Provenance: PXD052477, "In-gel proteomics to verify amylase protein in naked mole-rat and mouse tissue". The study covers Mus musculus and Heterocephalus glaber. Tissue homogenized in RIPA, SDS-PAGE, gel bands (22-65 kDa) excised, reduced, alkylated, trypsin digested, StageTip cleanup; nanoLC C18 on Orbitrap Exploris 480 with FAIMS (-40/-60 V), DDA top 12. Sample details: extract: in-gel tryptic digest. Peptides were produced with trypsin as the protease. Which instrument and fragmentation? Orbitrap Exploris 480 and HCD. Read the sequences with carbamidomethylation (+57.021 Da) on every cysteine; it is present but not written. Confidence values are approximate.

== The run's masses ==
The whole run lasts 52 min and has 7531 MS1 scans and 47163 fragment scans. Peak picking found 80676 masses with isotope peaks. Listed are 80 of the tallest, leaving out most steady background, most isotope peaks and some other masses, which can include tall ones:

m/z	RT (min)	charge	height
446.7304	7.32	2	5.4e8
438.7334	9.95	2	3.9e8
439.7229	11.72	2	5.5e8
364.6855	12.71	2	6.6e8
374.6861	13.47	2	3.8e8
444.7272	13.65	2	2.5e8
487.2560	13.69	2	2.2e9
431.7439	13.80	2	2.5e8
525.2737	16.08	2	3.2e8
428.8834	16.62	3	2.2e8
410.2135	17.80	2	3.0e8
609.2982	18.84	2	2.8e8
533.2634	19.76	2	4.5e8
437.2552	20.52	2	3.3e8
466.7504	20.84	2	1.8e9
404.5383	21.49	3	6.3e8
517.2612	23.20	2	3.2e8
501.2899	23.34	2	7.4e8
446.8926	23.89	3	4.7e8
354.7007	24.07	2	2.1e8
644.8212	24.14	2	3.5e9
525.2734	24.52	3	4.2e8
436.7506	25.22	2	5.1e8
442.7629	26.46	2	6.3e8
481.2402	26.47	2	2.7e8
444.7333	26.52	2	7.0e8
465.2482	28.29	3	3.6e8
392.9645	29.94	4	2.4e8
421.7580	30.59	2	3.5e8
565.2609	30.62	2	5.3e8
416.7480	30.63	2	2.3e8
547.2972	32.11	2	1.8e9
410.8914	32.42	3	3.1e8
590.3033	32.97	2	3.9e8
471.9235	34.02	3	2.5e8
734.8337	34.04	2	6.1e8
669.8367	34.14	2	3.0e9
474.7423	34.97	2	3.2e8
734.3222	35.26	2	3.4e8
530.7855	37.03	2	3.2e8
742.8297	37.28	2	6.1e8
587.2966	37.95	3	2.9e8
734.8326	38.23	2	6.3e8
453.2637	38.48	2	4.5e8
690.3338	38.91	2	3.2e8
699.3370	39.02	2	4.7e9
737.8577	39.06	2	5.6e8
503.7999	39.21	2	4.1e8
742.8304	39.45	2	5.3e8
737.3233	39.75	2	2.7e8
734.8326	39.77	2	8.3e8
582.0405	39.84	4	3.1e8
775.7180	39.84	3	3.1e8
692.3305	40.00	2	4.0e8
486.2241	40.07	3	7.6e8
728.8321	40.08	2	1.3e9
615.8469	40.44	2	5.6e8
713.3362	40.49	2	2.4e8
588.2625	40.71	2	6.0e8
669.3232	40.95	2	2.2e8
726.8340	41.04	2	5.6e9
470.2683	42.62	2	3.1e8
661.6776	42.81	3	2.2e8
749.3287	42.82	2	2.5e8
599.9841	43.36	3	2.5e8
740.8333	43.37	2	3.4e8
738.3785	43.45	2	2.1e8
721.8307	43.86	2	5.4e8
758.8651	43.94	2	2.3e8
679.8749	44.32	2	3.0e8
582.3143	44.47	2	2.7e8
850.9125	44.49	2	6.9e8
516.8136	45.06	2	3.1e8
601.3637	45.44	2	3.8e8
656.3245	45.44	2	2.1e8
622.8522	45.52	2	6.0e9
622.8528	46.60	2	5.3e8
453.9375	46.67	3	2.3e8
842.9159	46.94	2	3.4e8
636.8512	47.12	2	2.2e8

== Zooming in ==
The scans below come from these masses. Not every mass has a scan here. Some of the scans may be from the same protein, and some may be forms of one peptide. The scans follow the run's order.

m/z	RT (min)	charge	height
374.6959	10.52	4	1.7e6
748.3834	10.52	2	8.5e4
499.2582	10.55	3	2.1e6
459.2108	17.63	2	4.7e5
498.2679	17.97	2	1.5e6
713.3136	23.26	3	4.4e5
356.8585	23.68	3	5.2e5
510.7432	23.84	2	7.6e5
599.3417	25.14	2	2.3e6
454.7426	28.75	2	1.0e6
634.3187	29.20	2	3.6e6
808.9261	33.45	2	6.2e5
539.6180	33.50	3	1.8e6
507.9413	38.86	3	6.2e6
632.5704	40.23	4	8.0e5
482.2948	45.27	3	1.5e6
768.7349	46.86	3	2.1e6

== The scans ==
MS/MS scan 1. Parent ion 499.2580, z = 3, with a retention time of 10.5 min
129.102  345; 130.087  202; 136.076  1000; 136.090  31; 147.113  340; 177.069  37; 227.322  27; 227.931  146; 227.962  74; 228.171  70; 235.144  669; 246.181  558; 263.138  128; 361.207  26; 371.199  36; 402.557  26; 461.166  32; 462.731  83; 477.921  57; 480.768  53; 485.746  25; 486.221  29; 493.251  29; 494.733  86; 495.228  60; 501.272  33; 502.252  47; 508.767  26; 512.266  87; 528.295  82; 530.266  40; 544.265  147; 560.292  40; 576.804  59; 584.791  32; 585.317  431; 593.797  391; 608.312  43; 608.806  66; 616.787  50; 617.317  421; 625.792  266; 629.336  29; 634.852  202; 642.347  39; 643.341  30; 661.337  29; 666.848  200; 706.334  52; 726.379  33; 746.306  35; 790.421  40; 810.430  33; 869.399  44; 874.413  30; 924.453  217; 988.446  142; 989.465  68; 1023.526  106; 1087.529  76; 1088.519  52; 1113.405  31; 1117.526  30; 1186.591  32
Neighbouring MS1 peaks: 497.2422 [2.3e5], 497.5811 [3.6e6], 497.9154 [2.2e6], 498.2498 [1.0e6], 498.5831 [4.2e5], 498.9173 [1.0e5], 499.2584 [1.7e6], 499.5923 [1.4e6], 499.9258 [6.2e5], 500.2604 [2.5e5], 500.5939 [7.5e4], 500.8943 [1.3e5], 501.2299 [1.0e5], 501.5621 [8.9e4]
Possible identities:
* YVNKREPTM[Oxidation]DVK, firm
From: NADH dehydrogenase [ubiquinone] iron-sulfur protein 8, mitochondrial (Ndufs8, G5BTV7, Heterocephalus glaber)
Fragment ions:
129.10,y1-H2O
130.09,y1-NH3
136.08,immonium Y
147.11,y1
228.17,y2-H2O
235.14,a2
246.18,y2
263.14,b2
361.21,y3
461.17,internal PTM[Oxidation]D
477.92,precursor-CH4SO 3+
493.25,precursor-H2O 3+
528.30,y9-CH4SO 2+
560.29,y9 2+
585.32,y10-CH4SO 2+
608.31,y10-H2O 2+
608.81,y10-NH3 2+
616.79,b10-H2O 2+
617.32,y10 2+
625.79,b10 2+
634.85,y11-CH4SO 2+
642.35,y6-CH4SO
666.85,y11 2+
706.33,y6
790.42,b6
1117.53,b9-H2O

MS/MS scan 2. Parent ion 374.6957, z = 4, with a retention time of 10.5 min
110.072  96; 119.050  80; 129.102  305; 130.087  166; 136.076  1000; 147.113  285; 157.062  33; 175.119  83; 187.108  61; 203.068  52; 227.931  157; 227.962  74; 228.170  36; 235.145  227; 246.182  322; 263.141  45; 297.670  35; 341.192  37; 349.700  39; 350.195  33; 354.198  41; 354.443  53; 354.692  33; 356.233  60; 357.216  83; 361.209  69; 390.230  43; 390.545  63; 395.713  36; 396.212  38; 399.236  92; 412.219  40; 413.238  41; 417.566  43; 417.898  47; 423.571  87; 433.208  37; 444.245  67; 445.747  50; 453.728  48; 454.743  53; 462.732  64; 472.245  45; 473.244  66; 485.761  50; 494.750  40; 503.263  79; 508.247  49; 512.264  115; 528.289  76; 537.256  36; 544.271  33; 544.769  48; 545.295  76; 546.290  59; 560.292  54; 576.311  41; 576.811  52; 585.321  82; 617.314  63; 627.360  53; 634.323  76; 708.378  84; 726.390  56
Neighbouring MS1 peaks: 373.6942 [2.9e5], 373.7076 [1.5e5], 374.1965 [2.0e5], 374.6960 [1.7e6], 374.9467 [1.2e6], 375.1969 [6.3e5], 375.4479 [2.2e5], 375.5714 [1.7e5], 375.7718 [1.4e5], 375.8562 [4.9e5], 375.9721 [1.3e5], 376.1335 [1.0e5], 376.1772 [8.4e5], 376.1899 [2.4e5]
Same neutral mass as scan 1, at another charge and at about the same time. Shared peaks include that scan's b2, y1, y2, y3, y9 2+ and y10 2+.
Possible identities:
* YVNKREPTM[Oxidation]DVK, firm
From: NADH dehydrogenase [ubiquinone] iron-sulfur protein 8, mitochondrial (Ndufs8, G5BTV7, Heterocephalus glaber)
Fragment ions:
129.10,y1-H2O
130.09,y1-NH3
136.08,immonium Y
147.11,y1
228.17,y2-H2O
235.15,a2
246.18,y2
263.14,b2
361.21,y3
395.71,b6 2+
444.25,b7 2+
485.76,b8-H2O 2+
508.25,y4
528.29,internal NKRE
545.30,y5-CH4SO
560.29,y9 2+
585.32,y10-CH4SO 2+
617.31,y10 2+

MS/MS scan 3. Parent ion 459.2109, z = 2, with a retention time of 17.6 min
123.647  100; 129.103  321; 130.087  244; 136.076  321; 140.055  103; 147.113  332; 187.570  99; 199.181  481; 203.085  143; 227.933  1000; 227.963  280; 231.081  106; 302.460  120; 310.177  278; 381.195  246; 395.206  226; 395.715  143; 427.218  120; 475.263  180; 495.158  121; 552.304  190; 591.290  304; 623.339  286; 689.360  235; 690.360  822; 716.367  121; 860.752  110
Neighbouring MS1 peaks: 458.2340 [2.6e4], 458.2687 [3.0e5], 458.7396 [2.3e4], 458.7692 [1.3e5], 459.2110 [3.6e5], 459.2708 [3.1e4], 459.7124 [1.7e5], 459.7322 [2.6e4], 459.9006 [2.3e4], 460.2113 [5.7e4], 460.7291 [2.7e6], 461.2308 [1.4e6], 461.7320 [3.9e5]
Possible identities:
* M[Oxidation]M[Oxidation]AEIYK, firm
From: Cathepsin Z (CTSZ, A0A0P6IZ31, Heterocephalus glaber)
Fragment ions:
129.10,y1-H2O
130.09,y1-NH3
136.08,immonium Y
147.11,y1
231.08,b2-CH4SO
310.18,y2
495.16,b4
552.30,y4
623.34,y5

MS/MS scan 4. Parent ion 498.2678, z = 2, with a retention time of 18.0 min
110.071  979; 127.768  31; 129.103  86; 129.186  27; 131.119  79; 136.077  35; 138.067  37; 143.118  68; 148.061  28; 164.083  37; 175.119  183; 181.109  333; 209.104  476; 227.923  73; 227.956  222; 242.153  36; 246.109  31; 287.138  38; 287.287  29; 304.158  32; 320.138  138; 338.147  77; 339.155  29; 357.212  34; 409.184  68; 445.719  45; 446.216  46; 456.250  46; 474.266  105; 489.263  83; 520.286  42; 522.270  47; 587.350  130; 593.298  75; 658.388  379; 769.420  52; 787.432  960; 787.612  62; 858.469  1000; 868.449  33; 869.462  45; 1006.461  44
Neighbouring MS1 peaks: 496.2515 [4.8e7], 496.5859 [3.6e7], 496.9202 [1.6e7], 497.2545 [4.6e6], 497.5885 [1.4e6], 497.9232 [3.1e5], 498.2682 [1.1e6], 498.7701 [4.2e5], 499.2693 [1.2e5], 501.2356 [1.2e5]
Possible identities:
* HAEALAVER, firm
From: Lon protease homolog, mitochondrial (LONP1, G5C0Q5, Heterocephalus glaber)
Fragment ions:
110.07,immonium H
175.12,y1
181.11,a2
209.10,b2
287.14,y2-NH3
304.16,y2
320.14,b3-H2O
338.15,b3
409.18,b4
474.27,y4
489.26,precursor-H2O 2+
522.27,b5
587.35,y5
593.30,b6
658.39,y6
769.42,y7-H2O
787.43,y7
858.47,y8

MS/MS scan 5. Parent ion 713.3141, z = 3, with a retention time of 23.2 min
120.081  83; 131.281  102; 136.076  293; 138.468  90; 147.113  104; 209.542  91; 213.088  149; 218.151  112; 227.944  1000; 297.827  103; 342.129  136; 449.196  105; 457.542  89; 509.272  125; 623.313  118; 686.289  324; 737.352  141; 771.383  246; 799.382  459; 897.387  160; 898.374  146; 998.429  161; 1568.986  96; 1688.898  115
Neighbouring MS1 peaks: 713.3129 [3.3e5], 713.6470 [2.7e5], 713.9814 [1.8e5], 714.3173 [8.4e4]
Possible identities:
* YAQEHGIPDETCNNYQAK, firm
From: Cathepsin Z (CTSZ, A0A0P6IZ31, Heterocephalus glaber)
Fragment ions:
136.08,immonium Y
147.11,y1
213.09,internal PD
218.15,y2
342.13,internal PDE
449.20,y7 2+
509.27,y4
623.31,y5
686.29,b6
737.35,y6
771.38,a7
799.38,b7
897.39,y7
998.43,y8

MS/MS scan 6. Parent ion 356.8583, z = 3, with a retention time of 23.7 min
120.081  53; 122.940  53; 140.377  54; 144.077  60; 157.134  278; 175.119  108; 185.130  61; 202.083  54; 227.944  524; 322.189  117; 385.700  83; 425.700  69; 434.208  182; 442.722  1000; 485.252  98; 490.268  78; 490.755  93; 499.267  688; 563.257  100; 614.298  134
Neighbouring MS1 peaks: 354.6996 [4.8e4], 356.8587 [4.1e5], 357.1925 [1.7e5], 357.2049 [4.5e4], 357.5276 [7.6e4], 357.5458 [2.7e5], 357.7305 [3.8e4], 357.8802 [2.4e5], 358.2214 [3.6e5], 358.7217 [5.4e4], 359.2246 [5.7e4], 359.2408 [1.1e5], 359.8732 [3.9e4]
Possible identities:
* ALNREYFR, firm
From: Lon protease homolog, mitochondrial (LONP1, G5C0Q5, Heterocephalus glaber)
Fragment ions:
120.08,immonium F
157.13,a2
175.12,y1
185.13,b2
322.19,y2
385.70,y5 2+
434.21,y6-NH3 2+
442.72,y6 2+
485.25,y3
490.27,y7-H2O 2+
490.76,y7-NH3 2+
499.27,y7 2+
563.26,internal NREY
614.30,y4

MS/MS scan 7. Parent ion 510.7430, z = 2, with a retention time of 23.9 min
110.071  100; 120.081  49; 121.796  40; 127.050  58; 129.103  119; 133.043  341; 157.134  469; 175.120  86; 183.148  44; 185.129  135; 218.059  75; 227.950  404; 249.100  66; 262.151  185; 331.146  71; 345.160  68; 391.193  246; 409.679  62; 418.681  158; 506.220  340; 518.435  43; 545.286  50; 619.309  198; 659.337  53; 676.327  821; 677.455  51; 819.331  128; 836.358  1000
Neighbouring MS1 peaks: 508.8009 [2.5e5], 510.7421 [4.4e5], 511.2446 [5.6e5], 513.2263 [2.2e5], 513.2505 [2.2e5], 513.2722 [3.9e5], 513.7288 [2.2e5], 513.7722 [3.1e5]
Possible identities:
* ALCGLDESR, firm
From: Lon protease homolog, mitochondrial (LONP1, G5C0Q5, Heterocephalus glaber)
Fragment ions:
133.04,immonium C(cam)
157.13,a2
175.12,y1
185.13,b2
218.06,internal CG
262.15,y2
331.15,internal LCG
345.16,b3
391.19,y3
409.68,y7-H2O 2+
418.68,y7 2+
506.22,y4
619.31,y5
676.33,y6
819.33,y7-NH3
836.36,y7

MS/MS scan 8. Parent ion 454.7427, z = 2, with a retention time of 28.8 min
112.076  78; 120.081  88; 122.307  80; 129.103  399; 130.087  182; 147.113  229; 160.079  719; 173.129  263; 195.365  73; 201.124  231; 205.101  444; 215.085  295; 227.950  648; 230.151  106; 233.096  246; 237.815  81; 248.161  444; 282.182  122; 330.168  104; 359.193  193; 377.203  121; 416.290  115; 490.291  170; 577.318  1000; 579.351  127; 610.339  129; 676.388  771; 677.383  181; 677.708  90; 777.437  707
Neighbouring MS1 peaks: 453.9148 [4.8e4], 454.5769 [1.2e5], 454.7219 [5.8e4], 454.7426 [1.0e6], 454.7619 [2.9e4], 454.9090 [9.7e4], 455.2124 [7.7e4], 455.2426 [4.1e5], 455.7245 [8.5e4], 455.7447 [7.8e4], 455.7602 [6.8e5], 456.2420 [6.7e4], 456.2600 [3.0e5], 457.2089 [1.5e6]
Possible identities:
* MTVSLETK, firm
From: Biliverdin reductase A (Blvra, A0AAX6SQD4, Heterocephalus glaber)
Fragment ions:
129.10,y1-H2O
130.09,y1-NH3
147.11,y1
173.13,internal TV-CO
201.12,internal TV
205.10,a2
215.09,b2-H2O
230.15,y2-H2O
233.10,b2
248.16,y2
330.17,internal SLE
359.19,y3-H2O
377.20,y3
490.29,y4
577.32,y5
676.39,y6
777.44,y7

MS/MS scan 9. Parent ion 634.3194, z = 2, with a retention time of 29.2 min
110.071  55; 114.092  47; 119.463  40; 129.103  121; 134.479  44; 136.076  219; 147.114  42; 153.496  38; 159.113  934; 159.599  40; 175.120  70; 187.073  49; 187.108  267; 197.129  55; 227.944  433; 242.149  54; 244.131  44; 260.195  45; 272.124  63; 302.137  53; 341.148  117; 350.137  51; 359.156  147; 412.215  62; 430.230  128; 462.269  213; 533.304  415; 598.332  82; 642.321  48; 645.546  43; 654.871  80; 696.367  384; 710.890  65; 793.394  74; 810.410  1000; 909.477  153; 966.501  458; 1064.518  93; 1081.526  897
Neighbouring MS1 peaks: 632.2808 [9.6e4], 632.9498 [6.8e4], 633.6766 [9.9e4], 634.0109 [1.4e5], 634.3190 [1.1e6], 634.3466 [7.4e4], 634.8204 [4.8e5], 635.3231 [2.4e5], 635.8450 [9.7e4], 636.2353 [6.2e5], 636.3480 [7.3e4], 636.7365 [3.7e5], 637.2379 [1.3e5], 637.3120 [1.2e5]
Possible identities:
* SVDGVNYASVTR, firm
From: Cathepsin Z (CTSZ, A0A0P6IZ31, Heterocephalus glaber)
Fragment ions:
136.08,immonium Y
159.11,a2
175.12,y1
187.11,b2
272.12,internal VDG
302.14,b3
341.15,b4-H2O
359.16,b4
462.27,y4
533.30,y5
696.37,y6
810.41,y7
909.48,y8
966.50,y9
1081.53,y10

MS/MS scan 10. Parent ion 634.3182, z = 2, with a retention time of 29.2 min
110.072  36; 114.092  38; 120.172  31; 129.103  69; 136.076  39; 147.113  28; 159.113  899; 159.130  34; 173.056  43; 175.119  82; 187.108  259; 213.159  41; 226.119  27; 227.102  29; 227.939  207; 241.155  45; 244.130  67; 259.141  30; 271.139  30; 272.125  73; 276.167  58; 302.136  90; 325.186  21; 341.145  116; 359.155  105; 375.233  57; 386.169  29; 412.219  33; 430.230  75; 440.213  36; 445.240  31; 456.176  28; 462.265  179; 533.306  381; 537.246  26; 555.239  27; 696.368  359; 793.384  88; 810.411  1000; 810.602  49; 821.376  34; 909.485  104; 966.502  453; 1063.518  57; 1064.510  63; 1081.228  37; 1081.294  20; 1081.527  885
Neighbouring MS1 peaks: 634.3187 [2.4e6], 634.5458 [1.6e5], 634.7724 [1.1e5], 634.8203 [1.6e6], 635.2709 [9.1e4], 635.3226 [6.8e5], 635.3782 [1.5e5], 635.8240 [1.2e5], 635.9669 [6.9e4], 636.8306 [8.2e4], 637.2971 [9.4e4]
Same precursor as scan 9 and at about the same time. Recurring here: that scan's y1, y4, y5, y6, y7, y8, y9 and y10.
Possible identities:
* SVDGVNYASVTR, firm
From: Cathepsin Z (CTSZ, A0A0P6IZ31, Heterocephalus glaber)
Fragment ions:
136.08,immonium Y
159.11,a2
173.06,internal DG
175.12,y1
187.11,b2
259.14,y2-NH3
271.14,internal GVN
272.13,internal VDG
276.17,y2
302.14,b3
341.15,b4-H2O
359.16,b4
375.23,y3
386.17,internal DGVN
440.21,b5-H2O
445.24,y4-NH3
462.27,y4
533.31,y5
555.24,b6-NH3
696.37,y6
793.38,y7-NH3
810.41,y7
909.49,y8
966.50,y9
1063.52,y10-H2O
1064.51,y10-NH3
1081.53,y10

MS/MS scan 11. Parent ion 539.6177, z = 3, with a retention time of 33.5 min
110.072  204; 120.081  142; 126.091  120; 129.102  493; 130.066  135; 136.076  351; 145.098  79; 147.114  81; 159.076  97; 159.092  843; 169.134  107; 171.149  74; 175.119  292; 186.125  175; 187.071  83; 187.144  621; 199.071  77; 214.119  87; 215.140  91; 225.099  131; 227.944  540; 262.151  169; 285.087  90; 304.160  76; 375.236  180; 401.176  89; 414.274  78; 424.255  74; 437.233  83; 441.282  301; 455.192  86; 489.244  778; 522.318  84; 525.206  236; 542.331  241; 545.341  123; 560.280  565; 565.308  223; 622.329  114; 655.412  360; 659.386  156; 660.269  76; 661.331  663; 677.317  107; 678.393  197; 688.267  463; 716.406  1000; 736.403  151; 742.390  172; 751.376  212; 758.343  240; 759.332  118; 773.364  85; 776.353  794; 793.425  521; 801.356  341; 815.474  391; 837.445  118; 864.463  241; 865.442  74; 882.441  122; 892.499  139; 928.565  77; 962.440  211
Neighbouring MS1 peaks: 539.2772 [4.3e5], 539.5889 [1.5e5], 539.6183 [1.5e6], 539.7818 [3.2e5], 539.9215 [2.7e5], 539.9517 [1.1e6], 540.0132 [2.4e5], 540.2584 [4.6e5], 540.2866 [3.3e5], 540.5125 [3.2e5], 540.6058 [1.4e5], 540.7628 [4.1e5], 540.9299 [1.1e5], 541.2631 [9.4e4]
Possible identities:
* TIKAQIWDTAGQER, firm
From: Ras-related protein Rab-11B (Rab11b, P46638, Mus musculus) (or a close relative)
Fragment ions:
159.09,immonium W
175.12,y1
187.14,a2
215.14,b2
304.16,y2
414.27,b4
441.28,internal IKAQ
489.24,y4
542.33,b5
560.28,y5
655.41,b6
661.33,y6
758.34,y7-H2O
759.33,y7-NH3
776.35,y7
962.44,y8
Probably mixed in: ADVDLYQVR [z=2] - b2 187.07, y4 565.31, b6 677.32, y5 678.39, y6 793.43

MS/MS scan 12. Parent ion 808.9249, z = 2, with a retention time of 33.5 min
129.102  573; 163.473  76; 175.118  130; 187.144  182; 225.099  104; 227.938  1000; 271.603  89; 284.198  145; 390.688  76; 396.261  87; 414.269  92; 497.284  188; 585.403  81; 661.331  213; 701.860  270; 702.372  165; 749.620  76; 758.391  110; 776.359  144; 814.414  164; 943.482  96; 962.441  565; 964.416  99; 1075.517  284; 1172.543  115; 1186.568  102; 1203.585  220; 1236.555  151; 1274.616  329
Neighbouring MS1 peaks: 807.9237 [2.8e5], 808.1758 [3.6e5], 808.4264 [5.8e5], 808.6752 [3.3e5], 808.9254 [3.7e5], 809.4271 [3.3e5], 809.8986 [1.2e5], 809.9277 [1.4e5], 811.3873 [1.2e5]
Same neutral mass as scan 11, at another charge and at about the same time. The peaks in common include scan 11's b4, y1, y6, y7 and y8.
Possible identities:
* TIKAQIWDTAGQER, firm
From: Ras-related protein Rab-11B (Rab11b, P46638, Mus musculus) (or a close relative)
Fragment ions:
175.12,y1
187.14,a2
396.26,b4-H2O
414.27,b4
661.33,y6
701.86,y12 2+
758.39,y13 2+
776.36,y7
962.44,y8
1075.52,y9
1186.57,y10-NH3
1203.59,y10
1274.62,y11

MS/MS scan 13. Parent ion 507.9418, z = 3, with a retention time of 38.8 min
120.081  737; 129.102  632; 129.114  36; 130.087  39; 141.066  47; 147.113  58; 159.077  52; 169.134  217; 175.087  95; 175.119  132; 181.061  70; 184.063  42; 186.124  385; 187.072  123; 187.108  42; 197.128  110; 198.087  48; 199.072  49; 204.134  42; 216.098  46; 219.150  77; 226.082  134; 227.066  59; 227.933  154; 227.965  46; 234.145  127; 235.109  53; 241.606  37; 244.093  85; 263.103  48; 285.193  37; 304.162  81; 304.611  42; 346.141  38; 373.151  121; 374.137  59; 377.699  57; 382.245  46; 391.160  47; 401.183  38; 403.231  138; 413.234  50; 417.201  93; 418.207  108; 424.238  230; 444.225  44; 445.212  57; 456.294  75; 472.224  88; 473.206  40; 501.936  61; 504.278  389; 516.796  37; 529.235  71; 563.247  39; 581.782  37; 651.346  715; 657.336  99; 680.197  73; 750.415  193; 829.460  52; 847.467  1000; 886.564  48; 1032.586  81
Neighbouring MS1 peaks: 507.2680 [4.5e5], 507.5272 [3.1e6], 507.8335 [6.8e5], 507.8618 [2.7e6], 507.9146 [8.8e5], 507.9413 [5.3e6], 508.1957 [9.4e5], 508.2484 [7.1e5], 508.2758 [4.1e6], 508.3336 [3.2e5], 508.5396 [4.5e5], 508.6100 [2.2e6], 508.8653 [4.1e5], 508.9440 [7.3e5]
Possible identities:
* QDFVGKPVFTVER, firm
From: Lon protease homolog, mitochondrial (LONP1, G5C0Q5, Heterocephalus glaber)
Fragment ions:
120.08,immonium F
129.11,immonium R
169.13,internal PV-CO
175.12,y1
186.12,internal GK
197.13,internal PV
216.10,a2
226.08,b2-H2O
227.07,b2-NH3
235.11,internal DF-CO
244.09,b2
263.10,internal DF
285.19,internal VGK
304.16,y2
373.15,b3-H2O
374.14,b3-NH3
377.70,b7-H2O 2+
382.25,internal VGKP
391.16,b3
403.23,y3
424.24,y7 2+
472.22,b4-H2O
473.21,b4-NH3
501.94,precursor-H2O 3+
504.28,y4
516.80,y9 2+
529.24,b5-H2O
651.35,y5
657.34,b6-H2O
750.42,y6
829.46,y7-H2O
847.47,y7
1032.59,y9

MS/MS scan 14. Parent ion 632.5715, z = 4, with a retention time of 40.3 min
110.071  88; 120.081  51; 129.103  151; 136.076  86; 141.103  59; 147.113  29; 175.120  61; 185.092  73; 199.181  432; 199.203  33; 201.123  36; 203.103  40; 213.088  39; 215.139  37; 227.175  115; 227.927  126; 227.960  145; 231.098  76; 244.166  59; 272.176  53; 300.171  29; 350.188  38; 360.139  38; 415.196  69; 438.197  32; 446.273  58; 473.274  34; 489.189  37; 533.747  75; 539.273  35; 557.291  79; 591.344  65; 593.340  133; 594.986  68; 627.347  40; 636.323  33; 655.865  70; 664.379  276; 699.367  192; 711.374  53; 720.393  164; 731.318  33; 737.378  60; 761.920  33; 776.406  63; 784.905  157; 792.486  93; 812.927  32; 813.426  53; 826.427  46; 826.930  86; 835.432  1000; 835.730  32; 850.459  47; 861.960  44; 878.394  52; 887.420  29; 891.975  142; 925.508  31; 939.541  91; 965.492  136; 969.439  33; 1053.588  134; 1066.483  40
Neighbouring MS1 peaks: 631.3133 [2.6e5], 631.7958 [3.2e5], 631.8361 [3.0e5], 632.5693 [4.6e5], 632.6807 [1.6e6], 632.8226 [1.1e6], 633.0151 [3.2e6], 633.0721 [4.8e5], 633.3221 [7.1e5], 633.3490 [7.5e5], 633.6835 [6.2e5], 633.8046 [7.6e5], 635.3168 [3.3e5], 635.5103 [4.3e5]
Possible identities:
* DPSNDYLVTSHIHLHVPEGATPK, good
From: Lon protease homolog, mitochondrial (LONP1, G5C0Q5, Heterocephalus glaber)
Fragment ions:
110.07,immonium H
129.10,y1-H2O
136.08,immonium Y
147.11,y1
185.09,a2
213.09,b2
244.17,y2
350.19,y7 2+
473.27,y5
699.37,y7
761.92,y14 2+
861.96,y16 2+
Probably mixed in: IITEEEKNFKAFASLR [z=3] - y1 175.12, b2 227.18, y4 446.27, y5 593.34, y6 664.38, y8 939.54, y9 1053.59

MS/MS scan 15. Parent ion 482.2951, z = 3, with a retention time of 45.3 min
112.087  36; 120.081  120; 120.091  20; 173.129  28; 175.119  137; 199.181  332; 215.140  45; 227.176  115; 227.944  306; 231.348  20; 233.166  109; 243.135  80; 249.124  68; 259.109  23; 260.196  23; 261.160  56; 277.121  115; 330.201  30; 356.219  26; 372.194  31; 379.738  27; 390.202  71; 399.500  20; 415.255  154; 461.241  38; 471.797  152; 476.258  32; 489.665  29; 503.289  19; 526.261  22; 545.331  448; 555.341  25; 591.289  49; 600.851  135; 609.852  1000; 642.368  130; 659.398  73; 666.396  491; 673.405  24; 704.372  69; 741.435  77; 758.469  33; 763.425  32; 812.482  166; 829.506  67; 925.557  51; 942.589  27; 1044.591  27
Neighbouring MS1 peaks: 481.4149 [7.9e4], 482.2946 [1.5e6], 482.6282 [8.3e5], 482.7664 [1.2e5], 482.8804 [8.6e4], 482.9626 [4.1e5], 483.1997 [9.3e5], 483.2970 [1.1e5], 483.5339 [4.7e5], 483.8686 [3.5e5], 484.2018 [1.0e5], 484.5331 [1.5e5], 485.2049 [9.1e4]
Possible identities:
* ILEFIAVSQLRR, firm
From: Lon protease homolog, mitochondrial (LONP1, G5C0Q5, Heterocephalus glaber)
Fragment ions:
112.09,immonium R-NH3
120.08,immonium F
175.12,y1
199.18,a2
215.14,internal LE-CO
227.18,b2
233.17,internal FI-CO
243.14,internal LE
249.12,internal EF-CO
259.11,internal EF-H2O
261.16,internal FI
277.12,internal EF
330.20,y5 2+
356.22,b3
372.19,internal LEF-H2O
379.74,y6 2+
390.20,internal LEF
415.26,y7 2+
461.24,internal EFIA
471.80,y8 2+
503.29,b4
545.33,y9 2+
555.34,y4-NH3
600.85,y10-H2O 2+
609.85,y10 2+
642.37,y5-NH3
659.40,y5
666.40,y11 2+
741.44,y6-NH3
758.47,y6
812.48,y7-NH3
829.51,y7
925.56,y8-NH3
942.59,y8

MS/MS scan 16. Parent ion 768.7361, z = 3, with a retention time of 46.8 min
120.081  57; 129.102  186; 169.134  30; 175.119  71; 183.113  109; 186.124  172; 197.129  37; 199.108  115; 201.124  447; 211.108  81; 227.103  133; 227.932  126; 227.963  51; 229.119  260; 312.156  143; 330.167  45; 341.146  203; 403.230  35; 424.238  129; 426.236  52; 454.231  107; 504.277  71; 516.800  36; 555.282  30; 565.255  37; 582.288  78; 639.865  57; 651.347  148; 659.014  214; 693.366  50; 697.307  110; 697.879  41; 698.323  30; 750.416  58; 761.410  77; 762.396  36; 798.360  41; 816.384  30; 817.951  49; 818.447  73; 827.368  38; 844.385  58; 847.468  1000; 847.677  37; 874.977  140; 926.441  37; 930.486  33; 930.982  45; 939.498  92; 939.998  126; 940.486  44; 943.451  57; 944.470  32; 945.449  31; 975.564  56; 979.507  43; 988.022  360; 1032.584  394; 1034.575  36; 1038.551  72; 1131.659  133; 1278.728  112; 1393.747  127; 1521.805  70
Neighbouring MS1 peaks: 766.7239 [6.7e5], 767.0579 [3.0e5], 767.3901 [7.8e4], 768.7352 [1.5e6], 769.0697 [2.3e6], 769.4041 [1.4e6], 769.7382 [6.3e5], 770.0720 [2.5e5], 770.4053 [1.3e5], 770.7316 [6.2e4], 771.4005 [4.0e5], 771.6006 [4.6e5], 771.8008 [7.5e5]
Compared with scan 13, this peptide measures about 782.38 Da heavier. Recurring here: scan 13's y3, y4, y5, y6, y7, y7 2+, y9 and y9 2+.
Possible identities:
* EVTPENLQDFVGKPVFTVER, firm
From: Lon protease homolog, mitochondrial (LONP1, G5C0Q5, Heterocephalus glaber)
Fragment ions:
120.08,immonium F
169.13,internal PV-CO
175.12,y1
186.12,internal GK
197.13,internal PV
199.11,internal TP
201.12,a2
211.11,b2-H2O
227.10,internal PE
229.12,b2
312.16,b3-H2O
330.17,b3
341.15,internal PEN
403.23,y3
424.24,y7 2+
454.23,internal PENL
504.28,y4
516.80,y9 2+
582.29,internal PENLQ
639.87,y11 2+
651.35,y5
659.01,y17 3+
750.42,y6
761.41,y13 2+
817.95,y14 2+
818.45,y14 2+ isotope
847.47,y7
874.98,y15 2+
930.49,y16-H2O 2+
930.98,y16-NH3 2+
939.50,y16 2+
940.00,y16 2+ isotope
975.56,y8
979.51,y17-NH3 2+
988.02,y17 2+
1032.58,y9
1038.55,y18 2+
1131.66,y10
1278.73,y11
1393.75,y12
1521.81,y13

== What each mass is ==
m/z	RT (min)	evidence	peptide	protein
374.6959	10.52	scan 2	YVNKREPTM[Oxidation]DVK	Ndufs8
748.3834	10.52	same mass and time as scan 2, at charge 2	YVNKREPTM[Oxidation]DVK	Ndufs8
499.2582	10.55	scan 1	YVNKREPTM[Oxidation]DVK	Ndufs8
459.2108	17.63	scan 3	M[Oxidation]M[Oxidation]AEIYK	CTSZ
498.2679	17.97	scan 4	HAEALAVER	LONP1
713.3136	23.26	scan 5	YAQEHGIPDETCNNYQAK	CTSZ
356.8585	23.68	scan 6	ALNREYFR	LONP1
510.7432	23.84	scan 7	ALCGLDESR	LONP1
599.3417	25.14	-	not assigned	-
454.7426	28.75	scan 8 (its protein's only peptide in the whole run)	MTVSLETK	Blvra (rests on one peptide)
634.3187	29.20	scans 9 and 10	SVDGVNYASVTR	CTSZ
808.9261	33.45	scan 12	TIKAQIWDTAGQER	Rab11b (or a close relative)
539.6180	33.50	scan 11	TIKAQIWDTAGQER	Rab11b (or a close relative)
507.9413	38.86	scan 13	QDFVGKPVFTVER	LONP1
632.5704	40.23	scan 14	DPSNDYLVTSHIHLHVPEGATPK	LONP1
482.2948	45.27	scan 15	ILEFIAVSQLRR	LONP1
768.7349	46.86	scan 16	EVTPENLQDFVGKPVFTVER	LONP1

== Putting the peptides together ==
- Scans 3, 5, 9 and 10: 3 peptides of Cathepsin Z (CTSZ, A0A0P6IZ31, Heterocephalus glaber). These scans cover residues 69-80, 142-159 and 201-207 of its 303 residues.
- Scans 4, 6, 7, 13, 14, 15 and 16: 7 peptides of Lon protease homolog, mitochondrial (LONP1, G5C0Q5, Heterocephalus glaber). These scans cover residues 435-446, 473-480, 614-622, 670-689, 763-785 and 887-895 of its 895 residues.